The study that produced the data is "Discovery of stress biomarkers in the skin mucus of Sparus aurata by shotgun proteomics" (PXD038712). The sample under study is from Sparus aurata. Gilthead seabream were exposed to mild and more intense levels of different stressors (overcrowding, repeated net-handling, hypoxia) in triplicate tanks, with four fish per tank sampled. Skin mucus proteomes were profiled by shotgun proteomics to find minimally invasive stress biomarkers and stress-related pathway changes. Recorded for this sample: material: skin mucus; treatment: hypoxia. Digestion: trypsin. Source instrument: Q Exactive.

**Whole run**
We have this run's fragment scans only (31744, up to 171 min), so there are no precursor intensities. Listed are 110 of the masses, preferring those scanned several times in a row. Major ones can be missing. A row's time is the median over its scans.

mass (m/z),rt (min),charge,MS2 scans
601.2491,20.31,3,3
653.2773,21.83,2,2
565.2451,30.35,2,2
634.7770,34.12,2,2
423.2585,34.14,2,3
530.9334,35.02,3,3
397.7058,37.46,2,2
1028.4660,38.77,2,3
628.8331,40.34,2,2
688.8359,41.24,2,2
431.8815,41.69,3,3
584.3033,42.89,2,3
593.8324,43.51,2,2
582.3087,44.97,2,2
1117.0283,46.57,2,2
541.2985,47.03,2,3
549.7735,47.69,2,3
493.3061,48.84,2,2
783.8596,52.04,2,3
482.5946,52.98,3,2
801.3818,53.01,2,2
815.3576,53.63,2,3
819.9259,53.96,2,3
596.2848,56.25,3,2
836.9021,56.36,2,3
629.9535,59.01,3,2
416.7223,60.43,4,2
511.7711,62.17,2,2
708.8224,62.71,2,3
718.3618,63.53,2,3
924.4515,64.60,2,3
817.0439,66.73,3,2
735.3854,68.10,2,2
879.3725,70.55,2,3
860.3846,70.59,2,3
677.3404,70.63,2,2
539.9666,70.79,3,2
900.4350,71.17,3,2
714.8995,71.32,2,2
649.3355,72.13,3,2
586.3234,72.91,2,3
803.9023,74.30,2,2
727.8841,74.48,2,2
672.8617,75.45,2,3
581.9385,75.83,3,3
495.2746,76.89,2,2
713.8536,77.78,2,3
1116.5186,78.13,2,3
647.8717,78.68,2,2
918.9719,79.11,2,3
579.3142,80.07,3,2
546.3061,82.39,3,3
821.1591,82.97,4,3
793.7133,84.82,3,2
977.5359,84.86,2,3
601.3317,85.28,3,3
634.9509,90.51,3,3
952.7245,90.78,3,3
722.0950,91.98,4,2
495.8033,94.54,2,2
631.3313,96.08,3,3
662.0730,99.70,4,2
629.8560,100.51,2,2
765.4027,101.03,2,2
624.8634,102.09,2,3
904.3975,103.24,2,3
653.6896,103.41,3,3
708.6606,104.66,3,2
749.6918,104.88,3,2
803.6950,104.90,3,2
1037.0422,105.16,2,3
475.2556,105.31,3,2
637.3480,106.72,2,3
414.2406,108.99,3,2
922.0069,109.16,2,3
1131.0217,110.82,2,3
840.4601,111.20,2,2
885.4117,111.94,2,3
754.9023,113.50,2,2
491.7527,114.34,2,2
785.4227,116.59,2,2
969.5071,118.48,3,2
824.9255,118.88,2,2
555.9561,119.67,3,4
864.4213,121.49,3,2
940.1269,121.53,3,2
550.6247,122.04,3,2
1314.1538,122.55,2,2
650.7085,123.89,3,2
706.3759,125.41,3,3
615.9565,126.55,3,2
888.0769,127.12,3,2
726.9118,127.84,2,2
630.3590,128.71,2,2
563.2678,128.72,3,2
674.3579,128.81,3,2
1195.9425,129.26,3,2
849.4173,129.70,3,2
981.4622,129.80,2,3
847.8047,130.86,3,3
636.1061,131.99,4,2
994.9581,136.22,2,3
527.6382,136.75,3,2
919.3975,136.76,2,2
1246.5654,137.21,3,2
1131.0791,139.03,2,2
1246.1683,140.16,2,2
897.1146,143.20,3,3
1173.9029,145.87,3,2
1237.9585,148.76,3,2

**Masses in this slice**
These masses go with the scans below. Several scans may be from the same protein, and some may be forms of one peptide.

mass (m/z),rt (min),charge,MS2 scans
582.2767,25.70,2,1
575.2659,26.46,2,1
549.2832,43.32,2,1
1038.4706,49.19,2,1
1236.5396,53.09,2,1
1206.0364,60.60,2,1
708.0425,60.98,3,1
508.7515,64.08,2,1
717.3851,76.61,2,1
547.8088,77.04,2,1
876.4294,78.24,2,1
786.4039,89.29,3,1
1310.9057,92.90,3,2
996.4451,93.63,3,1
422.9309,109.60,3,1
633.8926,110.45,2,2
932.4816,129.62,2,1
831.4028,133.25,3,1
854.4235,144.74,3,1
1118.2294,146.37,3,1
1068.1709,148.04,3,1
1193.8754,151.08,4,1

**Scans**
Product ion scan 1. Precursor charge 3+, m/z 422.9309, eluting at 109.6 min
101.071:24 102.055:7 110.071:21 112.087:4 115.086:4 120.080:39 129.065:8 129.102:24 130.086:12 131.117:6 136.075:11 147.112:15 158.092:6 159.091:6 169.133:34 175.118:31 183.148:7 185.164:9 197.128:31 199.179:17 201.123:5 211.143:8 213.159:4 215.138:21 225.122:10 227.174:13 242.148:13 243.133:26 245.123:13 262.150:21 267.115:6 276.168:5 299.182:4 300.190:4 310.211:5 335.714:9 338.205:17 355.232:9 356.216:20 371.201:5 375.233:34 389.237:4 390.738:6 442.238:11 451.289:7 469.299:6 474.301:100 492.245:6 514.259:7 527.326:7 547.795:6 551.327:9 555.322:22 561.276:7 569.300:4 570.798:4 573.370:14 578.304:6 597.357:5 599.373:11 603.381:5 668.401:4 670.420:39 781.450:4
Suggested sequence: ELLLQPVVISR (secure)
Interpreted peaks:
101.071 24 Imm-Q
102.055 7 a1
110.071 21 unknown
112.087 4 Imm-R-NH3
115.086 4 unknown
120.080 39 unknown
129.065 8 unknown
129.102 24 unknown
130.086 12 unknown
131.117 6 unknown
136.075 11 unknown
147.112 15 unknown
158.092 6 y1-NH3
159.091 6 unknown
169.133 34 internal PV-CO
175.118 31 y1
183.148 7 unknown
185.164 9 internal VI-CO
197.128 31 internal PV
199.179 17 internal LL-CO
201.123 5 internal IS
211.143 8 unknown
213.159 4 internal VI
215.138 21 a2
225.122 10 b2-H2O
227.174 13 internal LL
242.148 13 internal LQ
243.133 26 b2
245.123 13 y2-NH3
262.150 21 y2
267.115 6 unknown
276.168 5 unknown
299.182 4 unknown
300.190 4 internal VIS
310.211 5 unknown
335.714 9 y6^2
338.205 17 b3-H2O
355.232 9 internal LLQ
356.216 20 b3
371.201 5 unknown
375.233 34 y3
389.237 4 unknown
390.738 6 y7-H2O^2
442.238 11 unknown
451.289 7 b4-H2O
469.299 6 b4
474.301 100 y4
492.245 6 unknown
514.259 7 unknown
527.326 7 unknown
547.795 6 unknown
551.327 9 unknown
555.322 22 unknown
561.276 7 unknown
569.300 4 unknown
570.798 4 unknown
573.370 14 y5
578.304 6 unknown
597.357 5 b5
599.373 11 unknown
603.381 5 unknown
668.401 4 unknown
670.420 39 y6
781.450 4 y7-NH3

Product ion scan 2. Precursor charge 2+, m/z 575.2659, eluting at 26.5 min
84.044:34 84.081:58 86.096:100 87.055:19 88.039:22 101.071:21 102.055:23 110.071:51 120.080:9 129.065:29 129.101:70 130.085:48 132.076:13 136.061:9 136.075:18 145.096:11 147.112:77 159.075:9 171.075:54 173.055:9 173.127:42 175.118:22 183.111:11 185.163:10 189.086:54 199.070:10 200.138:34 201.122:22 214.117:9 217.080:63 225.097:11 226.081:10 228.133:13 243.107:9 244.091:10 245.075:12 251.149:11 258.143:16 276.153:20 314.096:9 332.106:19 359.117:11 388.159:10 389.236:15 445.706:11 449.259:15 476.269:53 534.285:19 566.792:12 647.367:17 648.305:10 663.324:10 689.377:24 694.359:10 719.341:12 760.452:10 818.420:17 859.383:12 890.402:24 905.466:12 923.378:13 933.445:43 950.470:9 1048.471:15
Suggested sequence: TDDENVSLEK (secure)
Interpreted peaks:
84.044 34 Imm-E-H2O
84.081 58 Imm-K-NH3
86.096 100 Imm-L/I
87.055 19 Imm-N
88.039 22 Imm-D
101.071 21 unknown
102.055 23 Imm-E
110.071 51 unknown
120.080 9 unknown
129.065 29 unknown
129.101 70 y1-H2O
130.085 48 y1-NH3
132.076 13 unknown
136.061 9 unknown
136.075 18 unknown
145.096 11 unknown
147.112 77 y1
159.075 9 unknown
171.075 54 unknown
173.055 9 unknown
173.127 42 unknown
175.118 22 unknown
183.111 11 unknown
185.163 10 unknown
189.086 54 a2
199.070 10 b2-H2O
200.138 34 unknown
201.122 22 unknown
214.117 9 unknown
217.080 63 b2
225.097 11 unknown
226.081 10 unknown
228.133 13 unknown
243.107 9 unknown
244.091 10 unknown
245.075 12 unknown
251.149 11 unknown
258.143 16 y2-H2O
276.153 20 y2
314.096 9 b3-H2O
332.106 19 b3
359.117 11 internal DEN
388.159 10 unknown
389.236 15 y3
445.706 11 unknown
449.259 15 unknown
476.269 53 y4
534.285 19 unknown
566.792 12 unknown
647.367 17 unknown
648.305 10 unknown
663.324 10 unknown
689.377 24 y6
694.359 10 unknown
719.341 12 unknown
760.452 10 unknown
818.420 17 y7
859.383 12 unknown
890.402 24 unknown
905.466 12 unknown
923.378 13 unknown
933.445 43 y8
950.470 9 unknown
1048.471 15 y9

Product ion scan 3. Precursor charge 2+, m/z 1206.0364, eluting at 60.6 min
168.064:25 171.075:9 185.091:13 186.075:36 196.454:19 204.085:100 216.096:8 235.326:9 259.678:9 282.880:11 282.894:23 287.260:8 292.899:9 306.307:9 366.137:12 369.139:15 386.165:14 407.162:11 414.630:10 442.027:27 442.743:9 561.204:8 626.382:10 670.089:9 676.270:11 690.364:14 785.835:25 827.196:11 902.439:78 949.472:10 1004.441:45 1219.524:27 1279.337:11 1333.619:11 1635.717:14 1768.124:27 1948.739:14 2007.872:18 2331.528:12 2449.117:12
Suggested sequence: QSSTPSSTTSDLSDDPDTEEALK (probable)
Interpreted peaks:
168.064 25 unknown
171.075 9 unknown
185.091 13 unknown
186.075 36 unknown
196.454 19 unknown
204.085 100 unknown
216.096 8 b2
235.326 9 unknown
259.678 9 unknown
282.880 11 unknown
282.894 23 unknown
287.260 8 unknown
292.899 9 unknown
306.307 9 unknown
366.137 12 unknown
369.139 15 unknown
386.165 14 b4-H2O
407.162 11 unknown
414.630 10 unknown
442.027 27 unknown
442.743 9 unknown
561.204 8 unknown
626.382 10 unknown
670.089 9 unknown
676.270 11 unknown
690.364 14 y6
785.835 25 unknown
827.196 11 unknown
902.439 78 y8
949.472 10 unknown
1004.441 45 y19^2
1219.524 27 y11
1279.337 11 unknown
1333.619 11 unknown
1635.717 14 y15
1768.124 27 unknown
1948.739 14 unknown
2007.872 18 y19
2331.528 12 unknown
2449.117 12 unknown

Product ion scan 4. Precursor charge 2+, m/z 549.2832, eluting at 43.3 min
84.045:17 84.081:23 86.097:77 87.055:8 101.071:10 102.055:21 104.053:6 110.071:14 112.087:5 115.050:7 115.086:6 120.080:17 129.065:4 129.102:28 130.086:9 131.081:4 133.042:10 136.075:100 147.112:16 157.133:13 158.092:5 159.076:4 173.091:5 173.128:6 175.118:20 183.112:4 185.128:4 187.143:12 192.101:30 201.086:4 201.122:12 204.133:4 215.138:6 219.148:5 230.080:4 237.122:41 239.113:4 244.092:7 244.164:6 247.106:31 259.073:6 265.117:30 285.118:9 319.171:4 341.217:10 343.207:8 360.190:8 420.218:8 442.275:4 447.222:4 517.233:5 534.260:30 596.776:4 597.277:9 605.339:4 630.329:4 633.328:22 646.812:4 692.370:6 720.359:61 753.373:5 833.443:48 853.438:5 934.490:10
Suggested sequence: YTLSVNTSGR (secure)
Interpreted peaks:
84.045 17 unknown
84.081 23 unknown
86.097 77 Imm-L/I
87.055 8 Imm-N
101.071 10 unknown
102.055 21 unknown
104.053 6 unknown
110.071 14 unknown
112.087 5 Imm-R-NH3
115.050 7 unknown
115.086 6 unknown
120.080 17 unknown
129.065 4 unknown
129.102 28 unknown
130.086 9 unknown
131.081 4 unknown
133.042 10 unknown
136.075 100 Imm-Y
147.112 16 unknown
157.133 13 unknown
158.092 5 y1-NH3
159.076 4 unknown
173.091 5 unknown
173.128 6 internal LS-CO
175.118 20 y1
183.112 4 internal LS-H2O
185.128 4 unknown
187.143 12 internal TL-CO
192.101 30 unknown
201.086 4 unknown
201.122 12 internal LS
204.133 4 unknown
215.138 6 internal TL
219.148 5 unknown
230.080 4 unknown
237.122 41 a2
239.113 4 unknown
244.092 7 unknown
244.164 6 unknown
247.106 31 b2-H2O
259.073 6 unknown
265.117 30 b2
285.118 9 unknown
319.171 4 y3
341.217 10 unknown
343.207 8 unknown
360.190 8 b3-H2O
420.218 8 y4
442.275 4 unknown
447.222 4 b4-H2O
517.233 5 y5-NH3
534.260 30 y5
596.776 4 unknown
597.277 9 unknown
605.339 4 unknown
630.329 4 unknown
633.328 22 y6
646.812 4 unknown
692.370 6 unknown
720.359 61 y7
753.373 5 unknown
833.443 48 y8
853.438 5 unknown
934.490 10 y9

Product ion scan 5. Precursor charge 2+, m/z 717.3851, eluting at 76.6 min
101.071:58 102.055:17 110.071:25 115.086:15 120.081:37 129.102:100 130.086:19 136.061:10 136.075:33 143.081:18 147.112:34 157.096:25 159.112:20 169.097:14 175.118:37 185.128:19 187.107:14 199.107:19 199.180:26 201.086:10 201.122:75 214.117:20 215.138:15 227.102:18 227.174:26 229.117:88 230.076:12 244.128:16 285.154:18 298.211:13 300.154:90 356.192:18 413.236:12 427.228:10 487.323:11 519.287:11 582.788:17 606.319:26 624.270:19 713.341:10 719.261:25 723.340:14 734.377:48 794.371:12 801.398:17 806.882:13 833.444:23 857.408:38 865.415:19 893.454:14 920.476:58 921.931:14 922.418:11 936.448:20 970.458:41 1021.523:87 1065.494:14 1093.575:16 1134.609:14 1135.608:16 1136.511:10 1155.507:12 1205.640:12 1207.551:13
Suggested sequence: DIALTSVQSSVSAR (secure)
Interpreted peaks:
101.071 58 Imm-Q
102.055 17 unknown
110.071 25 unknown
115.086 15 unknown
120.081 37 unknown
129.102 100 unknown
130.086 19 unknown
136.061 10 unknown
136.075 33 unknown
143.081 18 unknown
147.112 34 unknown
157.096 25 unknown
159.112 20 unknown
169.097 14 unknown
175.118 37 y1
185.128 19 unknown
187.107 14 unknown
199.107 19 unknown
199.180 26 unknown
201.086 10 unknown
201.122 75 a2
214.117 20 unknown
215.138 15 unknown
227.102 18 unknown
227.174 26 unknown
229.117 88 b2
230.076 12 unknown
244.128 16 unknown
285.154 18 unknown
298.211 13 internal IAL
300.154 90 b3
356.192 18 unknown
413.236 12 b4
427.228 10 unknown
487.323 11 unknown
519.287 11 y5
582.788 17 unknown
606.319 26 y6
624.270 19 unknown
713.341 10 unknown
719.261 25 unknown
723.340 14 unknown
734.377 48 y7
794.371 12 unknown
801.398 17 unknown
806.882 13 unknown
833.444 23 y8
857.408 38 unknown
865.415 19 unknown
893.454 14 unknown
920.476 58 y9
921.931 14 unknown
922.418 11 unknown
936.448 20 unknown
970.458 41 unknown
1021.523 87 y10
1065.494 14 unknown
1093.575 16 unknown
1134.609 14 y11
1135.608 16 y11 isotope
1136.511 10 unknown
1155.507 12 unknown
1205.640 12 y12
1207.551 13 unknown

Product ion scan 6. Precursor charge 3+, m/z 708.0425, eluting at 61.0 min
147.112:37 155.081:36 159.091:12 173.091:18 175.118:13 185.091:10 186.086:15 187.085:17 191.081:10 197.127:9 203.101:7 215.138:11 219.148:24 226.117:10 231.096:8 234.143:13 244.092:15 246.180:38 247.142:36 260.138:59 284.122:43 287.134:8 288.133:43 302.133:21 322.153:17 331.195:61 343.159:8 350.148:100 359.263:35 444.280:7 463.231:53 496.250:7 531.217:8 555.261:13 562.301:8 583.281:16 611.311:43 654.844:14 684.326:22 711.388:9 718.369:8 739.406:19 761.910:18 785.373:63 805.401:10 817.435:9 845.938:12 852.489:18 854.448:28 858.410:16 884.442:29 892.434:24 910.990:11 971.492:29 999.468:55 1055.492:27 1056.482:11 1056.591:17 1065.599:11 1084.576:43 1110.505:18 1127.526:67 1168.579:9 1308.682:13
Suggested sequence: ATELGQTLNENVIKPTHEK (secure)
Interpreted peaks:
147.112 37 y1
155.081 36 b2-H2O
159.091 12 unknown
173.091 18 b2
175.118 13 unknown
185.091 10 unknown
186.086 15 unknown
187.085 17 unknown
191.081 10 unknown
197.127 9 unknown
203.101 7 unknown
215.138 11 unknown
219.148 24 unknown
226.117 10 unknown
231.096 8 unknown
234.143 13 unknown
244.092 15 unknown
246.180 38 unknown
247.142 36 unknown
260.138 59 unknown
284.122 43 b3-H2O
287.134 8 internal GQT
288.133 43 unknown
302.133 21 b3
322.153 17 unknown
331.195 61 unknown
343.159 8 internal ENV
350.148 100 unknown
359.263 35 unknown
444.280 7 unknown
463.231 53 unknown
496.250 7 y4-H2O
531.217 8 unknown
555.261 13 unknown
562.301 8 unknown
583.281 16 unknown
611.311 43 y5
654.844 14 y11^2
684.326 22 unknown
711.388 9 y12^2
718.369 8 unknown
739.406 19 y6
761.910 18 y13^2
785.373 63 unknown
805.401 10 unknown
817.435 9 unknown
845.938 12 y15-NH3^2
852.489 18 y7
854.448 28 y15^2
858.410 16 unknown
884.442 29 unknown
892.434 24 unknown
910.990 11 y16^2
971.492 29 unknown
999.468 55 unknown
1055.492 27 unknown
1056.482 11 unknown
1056.591 17 unknown
1065.599 11 y9
1084.576 43 unknown
1110.505 18 unknown
1127.526 67 unknown
1168.579 9 unknown
1308.682 13 y11
Looks chimeric with: TWQDVTTSSAYR (2+), giving 175.118 y1, 288.133 b2, 531.217 b4, 583.281 y5, 684.326 y6, 785.373 y7, 884.442 y8, 999.468 y9, 1127.526 y10

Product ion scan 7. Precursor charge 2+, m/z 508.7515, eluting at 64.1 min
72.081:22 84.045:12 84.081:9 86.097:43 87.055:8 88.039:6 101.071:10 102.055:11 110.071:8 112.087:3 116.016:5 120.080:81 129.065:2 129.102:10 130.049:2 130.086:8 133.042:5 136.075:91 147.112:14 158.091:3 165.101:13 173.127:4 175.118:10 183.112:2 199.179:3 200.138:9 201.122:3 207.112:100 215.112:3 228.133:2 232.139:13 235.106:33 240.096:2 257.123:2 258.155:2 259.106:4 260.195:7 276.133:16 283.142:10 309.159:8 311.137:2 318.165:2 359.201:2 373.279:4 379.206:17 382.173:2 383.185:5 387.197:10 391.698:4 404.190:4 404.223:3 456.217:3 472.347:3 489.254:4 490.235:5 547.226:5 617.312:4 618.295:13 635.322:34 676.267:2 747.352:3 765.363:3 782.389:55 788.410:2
Suggested sequence: AYFQQFGR (secure)
Interpreted peaks:
72.081 22 unknown
84.045 12 Imm-Q-NH3
84.081 9 unknown
86.097 43 unknown
87.055 8 unknown
88.039 6 unknown
101.071 10 Imm-Q
102.055 11 unknown
110.071 8 unknown
112.087 3 Imm-R-NH3
116.016 5 unknown
120.080 81 Imm-F
129.065 2 unknown
129.102 10 unknown
130.049 2 unknown
130.086 8 unknown
133.042 5 unknown
136.075 91 Imm-Y
147.112 14 unknown
158.091 3 y1-NH3
165.101 13 unknown
173.127 4 unknown
175.118 10 y1
183.112 2 unknown
199.179 3 unknown
200.138 9 unknown
201.122 3 unknown
207.112 100 a2
215.112 3 y2-NH3
228.133 2 unknown
232.139 13 y2
235.106 33 b2
240.096 2 unknown
257.123 2 internal QQ
258.155 2 unknown
259.106 4 unknown
260.195 7 unknown
276.133 16 internal FQ
283.142 10 internal YF-CO
309.159 8 unknown
311.137 2 internal YF
318.165 2 y5^2
359.201 2 unknown
373.279 4 unknown
379.206 17 y3
382.173 2 b3
383.185 5 y6-NH3^2
387.197 10 unknown
391.698 4 y6^2
404.190 4 internal FQQ
404.223 3 unknown
456.217 3 unknown
472.347 3 unknown
489.254 4 y4-H2O
490.235 5 y4-NH3
547.226 5 unknown
617.312 4 unknown
618.295 13 y5-NH3
635.322 34 y5
676.267 2 unknown
747.352 3 unknown
765.363 3 y6-NH3
782.389 55 y6
788.410 2 unknown

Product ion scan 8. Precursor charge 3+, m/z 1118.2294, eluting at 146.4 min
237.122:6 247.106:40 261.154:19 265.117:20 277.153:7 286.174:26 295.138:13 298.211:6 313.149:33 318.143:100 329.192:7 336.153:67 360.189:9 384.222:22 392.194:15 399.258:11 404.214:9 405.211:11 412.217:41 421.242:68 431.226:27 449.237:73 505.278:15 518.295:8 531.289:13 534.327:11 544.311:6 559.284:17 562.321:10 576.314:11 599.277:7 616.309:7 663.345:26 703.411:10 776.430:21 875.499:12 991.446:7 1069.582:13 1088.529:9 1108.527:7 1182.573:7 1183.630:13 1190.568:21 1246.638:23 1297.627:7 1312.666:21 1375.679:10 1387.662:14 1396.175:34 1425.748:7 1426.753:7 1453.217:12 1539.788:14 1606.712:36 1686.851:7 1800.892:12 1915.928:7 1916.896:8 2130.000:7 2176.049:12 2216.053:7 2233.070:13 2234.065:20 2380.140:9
Suggested sequence: YTAIIPTNVFGPYDNFNIENGHVLSALMNK (secure)
Interpreted peaks:
237.122 6 a2
247.106 40 b2-H2O
261.154 19 y2
265.117 20 b2
277.153 7 unknown
286.174 26 internal TAI
295.138 13 internal PTN-H2O
298.211 6 internal AII
313.149 33 internal PTN
318.143 100 b3-H2O
329.192 7 unknown
336.153 67 b3
360.189 9 unknown
384.222 22 unknown
392.194 15 y3
399.258 11 internal TAII
404.214 9 unknown
405.211 11 unknown
412.217 41 internal PTNV
421.242 68 a4
431.226 27 b4-H2O
449.237 73 b4
505.278 15 y4
518.295 8 unknown
531.289 13 unknown
534.327 11 a5
544.311 6 b5-H2O
559.284 17 y5-NH3
562.321 10 b5
576.314 11 y5
599.277 7 unknown
616.309 7 internal PTNVFG
663.345 26 y6
703.411 10 unknown
776.430 21 y7
875.499 12 y8
991.446 7 unknown
1069.582 13 y10
1088.529 9 y19^2
1108.527 7 y20-NH3^2
1182.573 7 unknown
1183.630 13 y11
1190.568 21 y21^2
1246.638 23 unknown
1297.627 7 unknown
1312.666 21 y12
1375.679 10 unknown
1387.662 14 y25-NH3^2
1396.175 34 y25^2
1425.748 7 y13
1426.753 7 y13 isotope
1453.217 12 unknown
1539.788 14 y14
1606.712 36 unknown
1686.851 7 y15
1800.892 12 y16
1915.928 7 y17
1916.896 8 unknown
2130.000 7 unknown
2176.049 12 y19
2216.053 7 y20-NH3
2233.070 13 y20
2234.065 20 y20 isotope
2380.140 9 y21

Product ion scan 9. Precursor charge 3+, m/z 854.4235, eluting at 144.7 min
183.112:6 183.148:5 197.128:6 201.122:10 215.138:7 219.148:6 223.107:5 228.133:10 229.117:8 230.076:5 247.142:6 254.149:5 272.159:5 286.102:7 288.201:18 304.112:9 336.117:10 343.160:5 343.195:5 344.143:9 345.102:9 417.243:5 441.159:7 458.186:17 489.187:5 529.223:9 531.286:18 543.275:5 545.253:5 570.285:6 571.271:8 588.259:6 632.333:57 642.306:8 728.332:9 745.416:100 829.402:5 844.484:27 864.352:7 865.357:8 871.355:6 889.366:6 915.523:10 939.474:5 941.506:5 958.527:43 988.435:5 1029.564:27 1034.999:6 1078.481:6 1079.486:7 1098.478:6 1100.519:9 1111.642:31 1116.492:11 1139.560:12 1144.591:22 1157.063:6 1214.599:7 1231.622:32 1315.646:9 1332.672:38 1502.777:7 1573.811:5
Suggested sequence: LNDDLAC[+57.0215]SVAGITSDANVLTNELR (secure)
Interpreted peaks:
183.112 6 unknown
183.148 5 unknown
197.128 6 internal IT-H2O
201.122 10 internal DL-CO
215.138 7 internal IT
219.148 6 unknown
223.107 5 unknown
228.133 10 b2
229.117 8 internal DL
230.076 5 internal ND
247.142 6 unknown
254.149 5 internal GIT-H2O
272.159 5 internal GIT
286.102 7 internal TSD-H2O
288.201 18 y2
304.112 9 internal TSD
336.117 10 unknown
343.160 5 b3
343.195 5 internal AGIT
344.143 9 internal DDL
345.102 9 internal NDD
417.243 5 y3
441.159 7 b4-NH3
458.186 17 b4
489.187 5 unknown
529.223 9 unknown
531.286 18 y4
543.275 5 a5
545.253 5 unknown
570.285 6 unknown
571.271 8 b5
588.259 6 unknown
632.333 57 y5
642.306 8 b6
728.332 9 unknown
745.416 100 y6
829.402 5 unknown
844.484 27 y7
864.352 7 unknown
865.357 8 unknown
871.355 6 b8-H2O
889.366 6 b8
915.523 10 unknown
939.474 5 unknown
941.506 5 y8-NH3
958.527 43 y8
988.435 5 b9
1029.564 27 y9
1034.999 6 unknown
1078.481 6 unknown
1079.486 7 unknown
1098.478 6 b11-H2O
1100.519 9 unknown
1111.642 31 unknown
1116.492 11 b11
1139.560 12 unknown
1144.591 22 y10
1157.063 6 unknown
1214.599 7 y11-NH3
1231.622 32 y11
1315.646 9 y12-NH3
1332.672 38 y12
1502.777 7 y14
1573.811 5 y15

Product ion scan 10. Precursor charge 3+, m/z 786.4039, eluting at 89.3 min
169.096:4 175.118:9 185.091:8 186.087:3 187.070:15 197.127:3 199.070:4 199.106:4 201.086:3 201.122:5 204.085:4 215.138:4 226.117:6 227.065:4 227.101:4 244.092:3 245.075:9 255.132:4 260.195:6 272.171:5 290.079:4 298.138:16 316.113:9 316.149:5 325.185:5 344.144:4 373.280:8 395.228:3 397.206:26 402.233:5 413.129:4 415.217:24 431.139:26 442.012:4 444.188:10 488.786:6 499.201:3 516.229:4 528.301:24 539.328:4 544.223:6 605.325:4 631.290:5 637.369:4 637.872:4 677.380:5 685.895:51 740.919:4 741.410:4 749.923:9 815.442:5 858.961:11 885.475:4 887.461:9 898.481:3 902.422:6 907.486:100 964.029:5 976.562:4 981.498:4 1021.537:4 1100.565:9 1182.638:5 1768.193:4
Suggested sequence: DAEDLPSMQPPVTPPSRPAVPR (secure)
Interpreted peaks:
169.096 4 internal PA
175.118 9 y1
185.091 8 internal PS
186.087 3 unknown
187.070 15 b2
197.127 3 internal PV
199.070 4 unknown
199.106 4 internal TP
201.086 3 internal AE
201.122 5 internal VT
204.085 4 unknown
215.138 4 unknown
226.117 6 internal QP
227.065 4 internal ED-H2O
227.101 4 unknown
244.092 3 unknown
245.075 9 internal ED
255.132 4 unknown
260.195 6 unknown
272.171 5 y2
290.079 4 unknown
298.138 16 unknown
316.113 9 b3
316.149 5 unknown
325.185 5 unknown
344.144 4 unknown
373.280 8 unknown
395.228 3 internal PPVT
397.206 26 unknown
402.233 5 unknown
413.129 4 b4-H2O
415.217 24 unknown
431.139 26 b4
442.012 4 unknown
444.188 10 internal PSMQ
488.786 6 y9^2
499.201 3 unknown
516.229 4 a5
528.301 24 unknown
539.328 4 y5
544.223 6 b5
605.325 4 unknown
631.290 5 unknown
637.369 4 y12^2
637.872 4 y12^2 isotope
677.380 5 y13-NH3^2
685.895 51 y13^2
740.919 4 y14-H2O^2
741.410 4 y14-NH3^2
749.923 9 y14^2
815.442 5 y15^2
858.961 11 y16^2
885.475 4 unknown
887.461 9 unknown
898.481 3 y17-H2O^2
902.422 6 unknown
907.486 100 y17^2
964.029 5 y18^2
976.562 4 y9
981.498 4 unknown
1021.537 4 y19^2
1100.565 9 unknown
1182.638 5 unknown
1768.193 4 unknown

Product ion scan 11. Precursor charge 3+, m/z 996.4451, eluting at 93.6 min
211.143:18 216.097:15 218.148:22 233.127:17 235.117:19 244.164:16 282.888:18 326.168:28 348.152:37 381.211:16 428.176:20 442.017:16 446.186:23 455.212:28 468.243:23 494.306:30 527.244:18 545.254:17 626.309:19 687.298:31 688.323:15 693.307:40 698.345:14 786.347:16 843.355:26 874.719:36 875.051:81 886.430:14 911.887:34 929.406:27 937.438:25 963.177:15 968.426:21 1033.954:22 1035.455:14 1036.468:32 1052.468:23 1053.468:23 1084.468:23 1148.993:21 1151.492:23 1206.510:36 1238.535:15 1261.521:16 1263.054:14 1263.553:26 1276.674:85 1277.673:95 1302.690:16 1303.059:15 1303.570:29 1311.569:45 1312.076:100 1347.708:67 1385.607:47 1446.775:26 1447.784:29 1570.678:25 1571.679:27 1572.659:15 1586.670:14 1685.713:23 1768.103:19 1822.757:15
Suggested sequence: TTYPIDETMIHN[+0.9840]GQPHDSNFGYSYAK (probable); TTYPIDETMIHNGQ[+0.9840]PHDSNFGYSYAK (outside chance)
Interpreted peaks, assuming the first:
211.143 18 unknown
216.097 15 unknown
218.148 22 y2
233.127 17 unknown
235.117 19 unknown
244.164 16 unknown
282.888 18 unknown
326.168 28 internal PID
348.152 37 b3-H2O
381.211 16 y3
428.176 20 unknown
442.017 16 unknown
446.186 23 unknown
455.212 28 internal PIDE
468.243 23 y4
494.306 30 unknown
527.244 18 unknown
545.254 17 unknown
626.309 19 unknown
687.298 31 internal PIDETM
688.323 15 y6
693.307 40 y12^2
698.345 14 unknown
786.347 16 unknown
843.355 26 y15^2
874.719 36 y23^3
875.051 81 y23^3 isotope
886.430 14 unknown
911.887 34 y16^2
929.406 27 unknown
937.438 25 unknown
963.177 15 unknown
968.426 21 y17^2
1033.954 22 y18^2
1035.455 14 unknown
1036.468 32 y9
1052.468 23 b9
1053.468 23 b9 isotope
1084.468 23 y19^2
1148.993 21 y20^2
1151.492 23 y10
1206.510 36 y21^2
1238.535 15 unknown
1261.521 16 unknown
1263.054 14 y22^2
1263.553 26 y22^2 isotope
1276.674 85 unknown
1277.673 95 unknown
1302.690 16 unknown
1303.059 15 y23-NH3^2
1303.570 29 y23-NH3^2 isotope
1311.569 45 y23^2
1312.076 100 y23^2 isotope
1347.708 67 unknown
1385.607 47 y12
1446.775 26 unknown
1447.784 29 unknown
1570.678 25 y14
1571.679 27 y14 isotope
1572.659 15 unknown
1586.670 14 unknown
1685.713 23 y15
1768.103 19 unknown
1822.757 15 y16

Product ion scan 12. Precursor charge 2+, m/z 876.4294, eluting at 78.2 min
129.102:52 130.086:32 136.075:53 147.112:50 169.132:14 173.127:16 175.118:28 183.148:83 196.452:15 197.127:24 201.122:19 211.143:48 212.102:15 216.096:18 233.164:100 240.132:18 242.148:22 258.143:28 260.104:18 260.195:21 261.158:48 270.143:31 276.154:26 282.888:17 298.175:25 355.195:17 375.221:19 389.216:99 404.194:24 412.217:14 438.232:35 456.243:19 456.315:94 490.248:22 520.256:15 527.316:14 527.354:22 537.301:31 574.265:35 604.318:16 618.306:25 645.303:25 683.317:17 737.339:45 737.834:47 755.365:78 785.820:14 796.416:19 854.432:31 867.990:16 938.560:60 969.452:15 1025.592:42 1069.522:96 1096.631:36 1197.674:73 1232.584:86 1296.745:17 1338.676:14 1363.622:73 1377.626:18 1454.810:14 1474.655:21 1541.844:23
Suggested sequence: FLQMYSQVHQDVEK (probable)
Interpreted peaks:
129.102 52 y1-H2O
130.086 32 y1-NH3
136.075 53 Imm-Y
147.112 50 y1
169.132 14 unknown
173.127 16 unknown
175.118 28 unknown
183.148 83 unknown
196.452 15 unknown
197.127 24 unknown
201.122 19 unknown
211.143 48 unknown
212.102 15 unknown
216.096 18 internal SQ
233.164 100 a2
240.132 18 unknown
242.148 22 internal LQ
258.143 28 y2-H2O
260.104 18 internal QM
260.195 21 unknown
261.158 48 b2
270.143 31 unknown
276.154 26 y2
282.888 17 unknown
298.175 25 unknown
355.195 17 unknown
375.221 19 y3
389.216 99 b3
404.194 24 unknown
412.217 14 unknown
438.232 35 unknown
456.243 19 unknown
456.315 94 unknown
490.248 22 y4
520.256 15 b4
527.316 14 unknown
527.354 22 unknown
537.301 31 unknown
574.265 35 unknown
604.318 16 unknown
618.306 25 y5
645.303 25 unknown
683.317 17 b5
737.339 45 y12-H2O^2
737.834 47 y12-NH3^2
755.365 78 y6
785.820 14 unknown
796.416 19 unknown
854.432 31 y7
867.990 16 unknown
938.560 60 unknown
969.452 15 unknown
1025.592 42 unknown
1069.522 96 y9
1096.631 36 unknown
1197.674 73 unknown
1232.584 86 y10
1296.745 17 unknown
1338.676 14 unknown
1363.622 73 y11
1377.626 18 b11
1454.810 14 unknown
1474.655 21 y12-NH3
1541.844 23 unknown

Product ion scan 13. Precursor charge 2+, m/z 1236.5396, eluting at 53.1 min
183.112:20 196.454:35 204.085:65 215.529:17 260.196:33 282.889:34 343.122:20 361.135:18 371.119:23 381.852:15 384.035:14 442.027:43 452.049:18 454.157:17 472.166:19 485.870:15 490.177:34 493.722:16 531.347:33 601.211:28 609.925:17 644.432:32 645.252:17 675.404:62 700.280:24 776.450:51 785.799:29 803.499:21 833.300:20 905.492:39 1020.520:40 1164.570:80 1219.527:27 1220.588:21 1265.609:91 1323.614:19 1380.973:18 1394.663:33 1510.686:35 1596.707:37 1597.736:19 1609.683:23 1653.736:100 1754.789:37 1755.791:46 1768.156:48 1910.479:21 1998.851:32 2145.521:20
Suggested sequence: VTEGSDETGSDETGSDETGSGTLLK (secure)
Interpreted peaks:
183.112 20 b2-H2O
196.454 35 unknown
204.085 65 unknown
215.529 17 unknown
260.196 33 y2
282.889 34 unknown
343.122 20 unknown
361.135 18 internal TGSD
371.119 23 unknown
381.852 15 unknown
384.035 14 unknown
442.027 43 unknown
452.049 18 unknown
454.157 17 unknown
472.166 19 unknown
485.870 15 unknown
490.177 34 unknown
493.722 16 unknown
531.347 33 y5
601.211 28 unknown
609.925 17 unknown
644.432 32 unknown
645.252 17 unknown
675.404 62 y7
700.280 24 b7-H2O
776.450 51 y8
785.799 29 unknown
803.499 21 unknown
833.300 20 unknown
905.492 39 y9
1020.520 40 y10
1164.570 80 y12
1219.527 27 unknown
1220.588 21 unknown
1265.609 91 y13
1323.614 19 unknown
1380.973 18 unknown
1394.663 33 y14
1510.686 35 unknown
1596.707 37 y16
1597.736 19 unknown
1609.683 23 unknown
1653.736 100 y17
1754.789 37 y18
1755.791 46 y18 isotope
1768.156 48 unknown
1910.479 21 unknown
1998.851 32 y20
2145.521 20 unknown

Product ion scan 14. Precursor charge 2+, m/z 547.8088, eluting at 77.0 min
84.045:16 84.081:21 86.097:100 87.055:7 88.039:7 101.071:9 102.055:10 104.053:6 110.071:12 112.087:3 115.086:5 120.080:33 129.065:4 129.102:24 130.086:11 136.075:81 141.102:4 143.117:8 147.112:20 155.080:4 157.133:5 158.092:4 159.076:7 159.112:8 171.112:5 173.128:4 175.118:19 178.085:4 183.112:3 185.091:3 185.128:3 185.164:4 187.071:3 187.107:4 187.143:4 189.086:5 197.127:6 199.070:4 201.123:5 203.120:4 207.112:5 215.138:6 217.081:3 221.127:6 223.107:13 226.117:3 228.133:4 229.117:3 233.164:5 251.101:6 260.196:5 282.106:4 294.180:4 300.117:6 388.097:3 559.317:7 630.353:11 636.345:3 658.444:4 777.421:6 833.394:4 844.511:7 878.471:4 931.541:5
Suggested sequence: YSDAATLLIK (secure)
Interpreted peaks:
84.045 16 unknown
84.081 21 Imm-K-NH3
86.097 100 Imm-L/I
87.055 7 unknown
88.039 7 Imm-D
101.071 9 unknown
102.055 10 unknown
104.053 6 unknown
110.071 12 unknown
112.087 3 unknown
115.086 5 unknown
120.080 33 unknown
129.065 4 unknown
129.102 24 y1-H2O
130.086 11 y1-NH3
136.075 81 Imm-Y
141.102 4 unknown
143.117 8 unknown
147.112 20 y1
155.080 4 unknown
157.133 5 unknown
158.092 4 unknown
159.076 7 internal DA-CO
159.112 8 unknown
171.112 5 unknown
173.128 4 unknown
175.118 19 unknown
178.085 4 unknown
183.112 3 unknown
185.091 3 unknown
185.128 3 unknown
185.164 4 unknown
187.071 3 internal DA
187.107 4 unknown
187.143 4 internal TL-CO
189.086 5 unknown
197.127 6 internal TL-H2O
199.070 4 unknown
201.123 5 unknown
203.120 4 unknown
207.112 5 unknown
215.138 6 internal TL
217.081 3 unknown
221.127 6 unknown
223.107 13 a2
226.117 3 unknown
228.133 4 unknown
229.117 3 unknown
233.164 5 unknown
251.101 6 b2
260.196 5 y2
282.106 4 unknown
294.180 4 unknown
300.117 6 unknown
388.097 3 unknown
559.317 7 unknown
630.353 11 unknown
636.345 3 unknown
658.444 4 y6
777.421 6 unknown
833.394 4 unknown
844.511 7 y8
878.471 4 unknown
931.541 5 y9

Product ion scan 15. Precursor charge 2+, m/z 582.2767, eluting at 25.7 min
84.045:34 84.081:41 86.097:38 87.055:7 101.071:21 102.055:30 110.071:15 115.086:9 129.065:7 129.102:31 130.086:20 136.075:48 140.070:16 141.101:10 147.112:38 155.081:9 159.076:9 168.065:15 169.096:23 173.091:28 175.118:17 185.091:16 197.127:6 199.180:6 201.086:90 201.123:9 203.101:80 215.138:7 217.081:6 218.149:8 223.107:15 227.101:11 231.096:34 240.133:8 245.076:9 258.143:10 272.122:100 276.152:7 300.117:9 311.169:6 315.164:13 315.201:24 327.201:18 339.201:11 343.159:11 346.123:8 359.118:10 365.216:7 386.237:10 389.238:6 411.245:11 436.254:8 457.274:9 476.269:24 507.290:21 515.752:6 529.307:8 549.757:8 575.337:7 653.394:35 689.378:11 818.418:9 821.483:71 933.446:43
Suggested sequence: TEDENVSLEK (secure)
Interpreted peaks:
84.045 34 Imm-E-H2O
84.081 41 Imm-K-NH3
86.097 38 Imm-L/I
87.055 7 Imm-N
101.071 21 unknown
102.055 30 Imm-E
110.071 15 unknown
115.086 9 unknown
129.065 7 unknown
129.102 31 y1-H2O
130.086 20 y1-NH3
136.075 48 unknown
140.070 16 unknown
141.101 10 unknown
147.112 38 y1
155.081 9 unknown
159.076 9 unknown
168.065 15 unknown
169.096 23 unknown
173.091 28 unknown
175.118 17 unknown
185.091 16 unknown
197.127 6 unknown
199.180 6 unknown
201.086 90 unknown
201.123 9 unknown
203.101 80 a2
215.138 7 unknown
217.081 6 unknown
218.149 8 unknown
223.107 15 unknown
227.101 11 unknown
231.096 34 b2
240.133 8 unknown
245.076 9 unknown
258.143 10 y2-H2O
272.122 100 unknown
276.152 7 y2
300.117 9 unknown
311.169 6 unknown
315.164 13 unknown
315.201 24 unknown
327.201 18 unknown
339.201 11 unknown
343.159 11 internal ENV
346.123 8 b3
359.118 10 internal DEN
365.216 7 unknown
386.237 10 unknown
389.238 6 y3
411.245 11 unknown
436.254 8 unknown
457.274 9 unknown
476.269 24 y4
507.290 21 unknown
515.752 6 unknown
529.307 8 unknown
549.757 8 unknown
575.337 7 y5
653.394 35 unknown
689.378 11 y6
818.418 9 y7
821.483 71 unknown
933.446 43 y8

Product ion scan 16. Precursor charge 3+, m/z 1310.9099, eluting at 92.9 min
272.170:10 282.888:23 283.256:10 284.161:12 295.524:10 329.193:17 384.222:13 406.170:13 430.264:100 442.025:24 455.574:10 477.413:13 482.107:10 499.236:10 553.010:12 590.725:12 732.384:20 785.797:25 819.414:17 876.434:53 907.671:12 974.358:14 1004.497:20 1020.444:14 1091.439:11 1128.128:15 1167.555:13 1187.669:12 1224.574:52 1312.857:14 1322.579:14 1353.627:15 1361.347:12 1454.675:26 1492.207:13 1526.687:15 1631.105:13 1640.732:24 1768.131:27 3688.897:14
Suggested sequence: LTNMFMGKPEDGSAGESYQNMDATEGYQGSSSQPVSK with an M+2 precursor (favoured); LTN[+0.9840]MFMGKPEDGSAGESYQNMDATEGYQGSSSQPVSK with an M+1 precursor (outside chance)
Interpreted peaks, assuming the first:
272.170 10 unknown
282.888 23 unknown
283.256 10 unknown
284.161 12 internal PVS
295.524 10 unknown
329.193 17 unknown
384.222 13 unknown
406.170 13 internal YQN
430.264 100 y4
442.025 24 unknown
455.574 10 unknown
477.413 13 unknown
482.107 10 unknown
499.236 10 unknown
553.010 12 unknown
590.725 12 unknown
732.384 20 y7
785.797 25 unknown
819.414 17 y8
876.434 53 y9
907.671 12 unknown
974.358 14 unknown
1004.497 20 y10
1020.444 14 unknown
1091.439 11 unknown
1128.128 15 unknown
1167.555 13 y11
1187.669 12 unknown
1224.574 52 y12
1312.857 14 unknown
1322.579 14 unknown
1353.627 15 y13
1361.347 12 unknown
1454.675 26 y14
1492.207 13 unknown
1526.687 15 unknown
1631.105 13 unknown
1640.732 24 y16
1768.131 27 unknown
3688.897 14 unknown

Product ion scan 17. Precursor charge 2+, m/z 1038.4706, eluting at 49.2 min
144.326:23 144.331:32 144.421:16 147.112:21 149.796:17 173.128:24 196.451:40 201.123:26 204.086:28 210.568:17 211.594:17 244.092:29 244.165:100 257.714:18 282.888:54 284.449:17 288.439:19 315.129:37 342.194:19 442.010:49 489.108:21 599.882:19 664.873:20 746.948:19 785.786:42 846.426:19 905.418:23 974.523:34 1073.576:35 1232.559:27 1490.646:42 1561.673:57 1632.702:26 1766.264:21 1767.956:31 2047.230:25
Suggested sequence: TVDQAAEESEETEDQAVPK (probable)
Interpreted peaks:
144.326 23 unknown
144.331 32 unknown
144.421 16 unknown
147.112 21 y1
149.796 17 unknown
173.128 24 a2
196.451 40 unknown
201.123 26 b2
204.086 28 unknown
210.568 17 unknown
211.594 17 unknown
244.092 29 unknown
244.165 100 y2
257.714 18 unknown
282.888 54 unknown
284.449 17 unknown
288.439 19 unknown
315.129 37 internal DQA
342.194 19 unknown
442.010 49 unknown
489.108 21 unknown
599.882 19 unknown
664.873 20 unknown
746.948 19 unknown
785.786 42 unknown
846.426 19 unknown
905.418 23 unknown
974.523 34 unknown
1073.576 35 unknown
1232.559 27 y11
1490.646 42 y13
1561.673 57 y14
1632.702 26 y15
1766.264 21 unknown
1767.956 31 unknown
2047.230 25 unknown

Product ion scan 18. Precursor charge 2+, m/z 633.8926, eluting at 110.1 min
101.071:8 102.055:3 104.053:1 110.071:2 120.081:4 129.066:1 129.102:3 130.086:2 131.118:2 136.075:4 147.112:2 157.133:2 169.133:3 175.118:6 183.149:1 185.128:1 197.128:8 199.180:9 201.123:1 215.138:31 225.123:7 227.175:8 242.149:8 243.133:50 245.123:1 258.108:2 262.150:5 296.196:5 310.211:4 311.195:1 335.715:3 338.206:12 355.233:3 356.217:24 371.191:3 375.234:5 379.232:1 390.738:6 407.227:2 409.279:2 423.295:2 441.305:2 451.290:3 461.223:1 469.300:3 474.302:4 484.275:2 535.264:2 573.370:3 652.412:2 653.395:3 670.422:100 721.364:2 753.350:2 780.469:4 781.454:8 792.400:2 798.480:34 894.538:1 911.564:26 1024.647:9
Same neutral mass as scan 1, at another charge and at about the same time. Recurring here: scan 1's b4, y1, y2, y3, y4, y5, y6 and y6^2.
Suggested sequence: ELLLQPVVISR (secure)
Interpreted peaks:
101.071 8 Imm-Q
102.055 3 a1
104.053 1 unknown
110.071 2 unknown
120.081 4 unknown
129.066 1 unknown
129.102 3 unknown
130.086 2 unknown
131.118 2 unknown
136.075 4 unknown
147.112 2 unknown
157.133 2 unknown
169.133 3 internal PV-CO
175.118 6 y1
183.149 1 unknown
185.128 1 unknown
197.128 8 internal PV
199.180 9 internal LL-CO
201.123 1 internal IS
215.138 31 a2
225.123 7 b2-H2O
227.175 8 internal LL
242.149 8 internal LQ
243.133 50 b2
245.123 1 y2-NH3
258.108 2 unknown
262.150 5 y2
296.196 5 internal PVV
310.211 4 unknown
311.195 1 unknown
335.715 3 y6^2
338.206 12 b3-H2O
355.233 3 internal LLQ
356.217 24 b3
371.191 3 unknown
375.234 5 y3
379.232 1 unknown
390.738 6 y7-H2O^2
407.227 2 unknown
409.279 2 internal PVVI
423.295 2 unknown
441.305 2 a4
451.290 3 b4-H2O
461.223 1 unknown
469.300 3 b4
474.302 4 y4
484.275 2 unknown
535.264 2 unknown
573.370 3 y5
652.412 2 y6-H2O
653.395 3 y6-NH3
670.422 100 y6
721.364 2 unknown
753.350 2 unknown
780.469 4 y7-H2O
781.454 8 y7-NH3
792.400 2 unknown
798.480 34 y7
894.538 1 y8-NH3
911.564 26 y8
1024.647 9 y9

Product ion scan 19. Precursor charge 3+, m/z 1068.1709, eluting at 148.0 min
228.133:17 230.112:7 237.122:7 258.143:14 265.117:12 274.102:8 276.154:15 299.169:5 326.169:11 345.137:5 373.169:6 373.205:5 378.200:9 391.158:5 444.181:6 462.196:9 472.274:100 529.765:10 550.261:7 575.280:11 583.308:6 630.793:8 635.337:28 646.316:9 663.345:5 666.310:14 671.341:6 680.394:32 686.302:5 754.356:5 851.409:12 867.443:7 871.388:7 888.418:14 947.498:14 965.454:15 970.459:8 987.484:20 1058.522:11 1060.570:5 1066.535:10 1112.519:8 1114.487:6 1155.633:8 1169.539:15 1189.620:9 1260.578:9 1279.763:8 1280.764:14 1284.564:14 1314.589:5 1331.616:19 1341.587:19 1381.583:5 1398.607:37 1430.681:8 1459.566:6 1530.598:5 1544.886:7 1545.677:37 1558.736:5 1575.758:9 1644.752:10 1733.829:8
Suggested sequence: AFAGDIANQVASDAVQVFGGN[+0.9840]GFNSEYPVEK (secure)
Interpreted peaks:
228.133 17 internal QV
230.112 7 unknown
237.122 7 unknown
258.143 14 y2-H2O
265.117 12 unknown
274.102 8 internal ASD
276.154 15 y2
299.169 5 internal IAN
326.169 11 internal PVE
345.137 5 internal ASDA
373.169 6 internal VASD
373.205 5 unknown
378.200 9 unknown
391.158 5 internal FAGD
444.181 6 b5-H2O
462.196 9 b5
472.274 100 y4
529.765 10 unknown
550.261 7 unknown
575.280 11 b6
583.308 6 unknown
630.793 8 unknown
635.337 28 y5
646.316 9 b7
663.345 5 unknown
666.310 14 unknown
671.341 6 unknown
680.394 32 unknown
686.302 5 unknown
754.356 5 unknown
851.409 12 y7
867.443 7 unknown
871.388 7 b9-NH3
888.418 14 b9
947.498 14 unknown
965.454 15 y8
970.459 8 b10-NH3
987.484 20 b10
1058.522 11 b11
1060.570 5 unknown
1066.535 10 unknown
1112.519 8 y9
1114.487 6 unknown
1155.633 8 unknown
1169.539 15 y10
1189.620 9 unknown
1260.578 9 b13
1279.763 8 unknown
1280.764 14 unknown
1284.564 14 y11
1314.589 5 unknown
1331.616 19 b14
1341.587 19 y12
1381.583 5 y13-NH3
1398.607 37 y13
1430.681 8 b15
1459.566 6 unknown
1530.598 5 unknown
1544.886 7 unknown
1545.677 37 y14
1558.736 5 b16
1575.758 9 unknown
1644.752 10 y15
1733.829 8 unknown

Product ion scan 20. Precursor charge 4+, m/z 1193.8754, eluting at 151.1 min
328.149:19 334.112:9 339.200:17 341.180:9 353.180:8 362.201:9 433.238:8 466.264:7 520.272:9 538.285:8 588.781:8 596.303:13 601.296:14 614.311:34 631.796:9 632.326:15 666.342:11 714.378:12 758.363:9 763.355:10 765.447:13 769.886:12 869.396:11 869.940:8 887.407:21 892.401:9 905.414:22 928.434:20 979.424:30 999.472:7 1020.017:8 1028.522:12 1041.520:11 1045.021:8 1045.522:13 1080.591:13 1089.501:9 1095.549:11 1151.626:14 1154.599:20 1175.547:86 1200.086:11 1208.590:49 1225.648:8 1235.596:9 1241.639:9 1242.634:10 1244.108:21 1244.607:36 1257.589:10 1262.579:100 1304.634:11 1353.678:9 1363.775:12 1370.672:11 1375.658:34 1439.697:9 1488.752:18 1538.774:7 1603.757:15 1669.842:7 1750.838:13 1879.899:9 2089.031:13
Suggested sequence: none found

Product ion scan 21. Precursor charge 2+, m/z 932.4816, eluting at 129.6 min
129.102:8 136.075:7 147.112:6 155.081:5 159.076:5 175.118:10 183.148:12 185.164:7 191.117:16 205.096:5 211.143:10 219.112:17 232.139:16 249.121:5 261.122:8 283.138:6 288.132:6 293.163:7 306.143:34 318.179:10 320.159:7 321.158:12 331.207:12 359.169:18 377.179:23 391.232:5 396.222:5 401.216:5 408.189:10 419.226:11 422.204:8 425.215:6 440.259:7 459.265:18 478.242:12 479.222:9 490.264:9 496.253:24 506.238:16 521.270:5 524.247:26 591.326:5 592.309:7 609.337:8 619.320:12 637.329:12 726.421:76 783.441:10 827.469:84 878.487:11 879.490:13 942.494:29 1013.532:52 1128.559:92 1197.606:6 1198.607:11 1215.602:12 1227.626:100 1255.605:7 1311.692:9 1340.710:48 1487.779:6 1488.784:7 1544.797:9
Suggested sequence: AFTGFIVDADTPGIQVGR (secure)
Interpreted peaks:
129.102 8 unknown
136.075 7 unknown
147.112 6 unknown
155.081 5 internal PG
159.076 5 internal TG
175.118 10 y1
183.148 12 unknown
185.164 7 unknown
191.117 16 a2
205.096 5 internal GF
211.143 10 unknown
219.112 17 b2
232.139 16 y2
249.121 5 internal FT
261.122 8 unknown
283.138 6 unknown
288.132 6 internal FTG-H2O
293.163 7 unknown
306.143 34 internal FTG
318.179 10 internal GFI
320.159 7 b3
321.158 12 unknown
331.207 12 y3
359.169 18 b4-H2O
377.179 23 b4
391.232 5 unknown
396.222 5 internal PGIQ
401.216 5 unknown
408.189 10 unknown
419.226 11 internal TGFI
422.204 8 unknown
425.215 6 unknown
440.259 7 unknown
459.265 18 y4
478.242 12 unknown
479.222 9 unknown
490.264 9 unknown
496.253 24 a5
506.238 16 b5-H2O
521.270 5 unknown
524.247 26 b5
591.326 5 unknown
592.309 7 unknown
609.337 8 a6
619.320 12 b6-H2O
637.329 12 b6
726.421 76 y7
783.441 10 unknown
827.469 84 y8
878.487 11 unknown
879.490 13 unknown
942.494 29 y9
1013.532 52 y10
1128.559 92 y11
1197.606 6 unknown
1198.607 11 unknown
1215.602 12 unknown
1227.626 100 y12
1255.605 7 unknown
1311.692 9 unknown
1340.710 48 y13
1487.779 6 y14
1488.784 7 y14 isotope
1544.797 9 y15

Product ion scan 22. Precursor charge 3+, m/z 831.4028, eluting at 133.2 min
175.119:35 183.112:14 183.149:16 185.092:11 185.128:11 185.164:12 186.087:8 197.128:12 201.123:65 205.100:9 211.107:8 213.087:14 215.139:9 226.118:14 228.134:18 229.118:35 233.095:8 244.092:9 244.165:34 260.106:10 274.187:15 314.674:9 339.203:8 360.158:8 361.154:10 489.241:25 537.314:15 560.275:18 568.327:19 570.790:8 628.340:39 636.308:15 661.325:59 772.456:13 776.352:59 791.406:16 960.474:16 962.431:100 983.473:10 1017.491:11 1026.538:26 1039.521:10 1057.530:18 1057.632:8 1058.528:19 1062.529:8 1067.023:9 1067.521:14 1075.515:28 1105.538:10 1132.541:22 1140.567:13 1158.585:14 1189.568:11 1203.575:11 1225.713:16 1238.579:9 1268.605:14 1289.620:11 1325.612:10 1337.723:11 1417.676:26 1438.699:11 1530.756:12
Suggested sequence: EVMVDDRLVTMQIWDTAGQER (secure)
Interpreted peaks:
175.119 35 y1
183.112 14 unknown
183.149 16 unknown
185.092 11 unknown
185.128 11 unknown
185.164 12 unknown
186.087 8 internal GQ
197.128 12 unknown
201.123 65 a2
205.100 9 internal TM-CO
211.107 8 b2-H2O
213.087 14 unknown
215.139 9 unknown
226.118 14 unknown
228.134 18 unknown
229.118 35 b2
233.095 8 internal TM
244.092 9 unknown
244.165 34 unknown
260.106 10 internal MQ
274.187 15 unknown
314.674 9 unknown
339.203 8 unknown
360.158 8 b3
361.154 10 internal TMQ
489.241 25 y4
537.314 15 unknown
560.275 18 y5
568.327 19 unknown
570.790 8 b10-H2O^2
628.340 39 unknown
636.308 15 b11-H2O^2
661.325 59 y6
772.456 13 unknown
776.352 59 y7
791.406 16 unknown
960.474 16 unknown
962.431 100 y8
983.473 10 unknown
1017.491 11 y17^2
1026.538 26 unknown
1039.521 10 b9-H2O
1057.530 18 b9
1057.632 8 unknown
1058.528 19 b9 isotope
1062.529 8 unknown
1067.023 9 y18^2
1067.521 14 y18^2 isotope
1075.515 28 y9
1105.538 10 unknown
1132.541 22 y19^2
1140.567 13 b10-H2O
1158.585 14 b10
1189.568 11 unknown
1203.575 11 y10
1225.713 16 unknown
1238.579 9 unknown
1268.605 14 unknown
1289.620 11 b11
1325.612 10 unknown
1337.723 11 unknown
1417.676 26 b12
1438.699 11 unknown
1530.756 12 b13

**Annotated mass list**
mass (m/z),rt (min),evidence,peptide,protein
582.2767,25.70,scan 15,TEDENVSLEK,si:dkey-183c6.9
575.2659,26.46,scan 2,TDDENVSLEK,a variant or close relative of si:dkey-183c6.9
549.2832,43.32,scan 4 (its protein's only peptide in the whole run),YTLSVNTSGR,Hydroperoxide isomerase ALOXE3-like (A0A671WUC3) (rests on one peptide)
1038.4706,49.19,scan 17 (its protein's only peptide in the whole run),TVDQAAEESEETEDQAVPK,LYAR (rests on one peptide)
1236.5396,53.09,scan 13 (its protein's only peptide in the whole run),VTEGSDETGSDETGSDETGSGTLLK,NACHT domain-containing protein (A0A671V093) (rests on one peptide)
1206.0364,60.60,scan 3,QSSTPSSTTSDLSDDPDTEEALK,strn
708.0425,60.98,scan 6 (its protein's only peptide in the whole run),ATELGQTLNENVIKPTHEK,ARFGAP1 (rests on one peptide)
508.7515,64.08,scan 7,AYFQQFGR,GFUS
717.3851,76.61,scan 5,DIALTSVQSSVSAR,si:dkey-183c6.9
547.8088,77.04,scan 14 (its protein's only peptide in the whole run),YSDAATLLIK,TRAPPC8 (rests on one peptide)
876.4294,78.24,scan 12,FLQMYSQVHQDVEK,si:dkey-183c6.9
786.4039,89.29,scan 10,DAEDLPSMQPPVTPPSRPAVPR,strn
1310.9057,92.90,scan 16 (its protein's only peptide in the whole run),LTNMFMGKPEDGSAGESYQNMDATEGYQGSSSQPVSK with an M+2 precursor (uncertain),ARFGAP1 (rests on one peptide)
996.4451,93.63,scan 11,TTYPIDETMIHN[+0.9840]GQPHDSNFGYSYAK (site uncertain),GFUS
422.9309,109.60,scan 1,ELLLQPVVISR,ARPC4
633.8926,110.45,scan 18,ELLLQPVVISR,ARPC4
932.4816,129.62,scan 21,AFTGFIVDADTPGIQVGR,ACADM
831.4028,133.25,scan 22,EVMVDDRLVTMQIWDTAGQER,RAB7A
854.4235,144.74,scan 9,LNDDLAC[+57.0215]SVAGITSDANVLTNELR,PSMA4
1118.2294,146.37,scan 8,YTAIIPTNVFGPYDNFNIENGHVLSALMNK,GFUS
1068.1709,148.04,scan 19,AFAGDIANQVASDAVQVFGGN[+0.9840]GFNSEYPVEK,ACADM
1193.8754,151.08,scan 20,unlabelled,-

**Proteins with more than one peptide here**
- Scans 2, 5, 12 and 15: 4 peptides of B box-type domain-containing protein (si:dkey-183c6.9, A0A671URJ1) or of its close relatives.
- Scans 3 and 10: 2 peptides of Striatin (strn, A0A671VNR4). These scans cover residues 269-291 and 372-393 of its 789 residues.
- Scans 6 and 16: 2 peptides of ADP-ribosylation factor GTPase-activating protein 1 (ARFGAP1, A0A671U454). These scans cover residues 256-274 and 302-338 of its 425 residues.
- Scans 7, 8 and 11: 3 peptides of GDP-L-fucose synthase (GFUS, A0A671VRG1). These scans cover residues 175-200, 209-216 and 218-247 of its 374 residues.
- Scans 19 and 21: 2 peptides of Medium-chain specific acyl-CoA dehydrogenase, mitochondrial (ACADM, A0A671WIF2). These scans cover residues 239-256 and 380-410 of its 442 residues.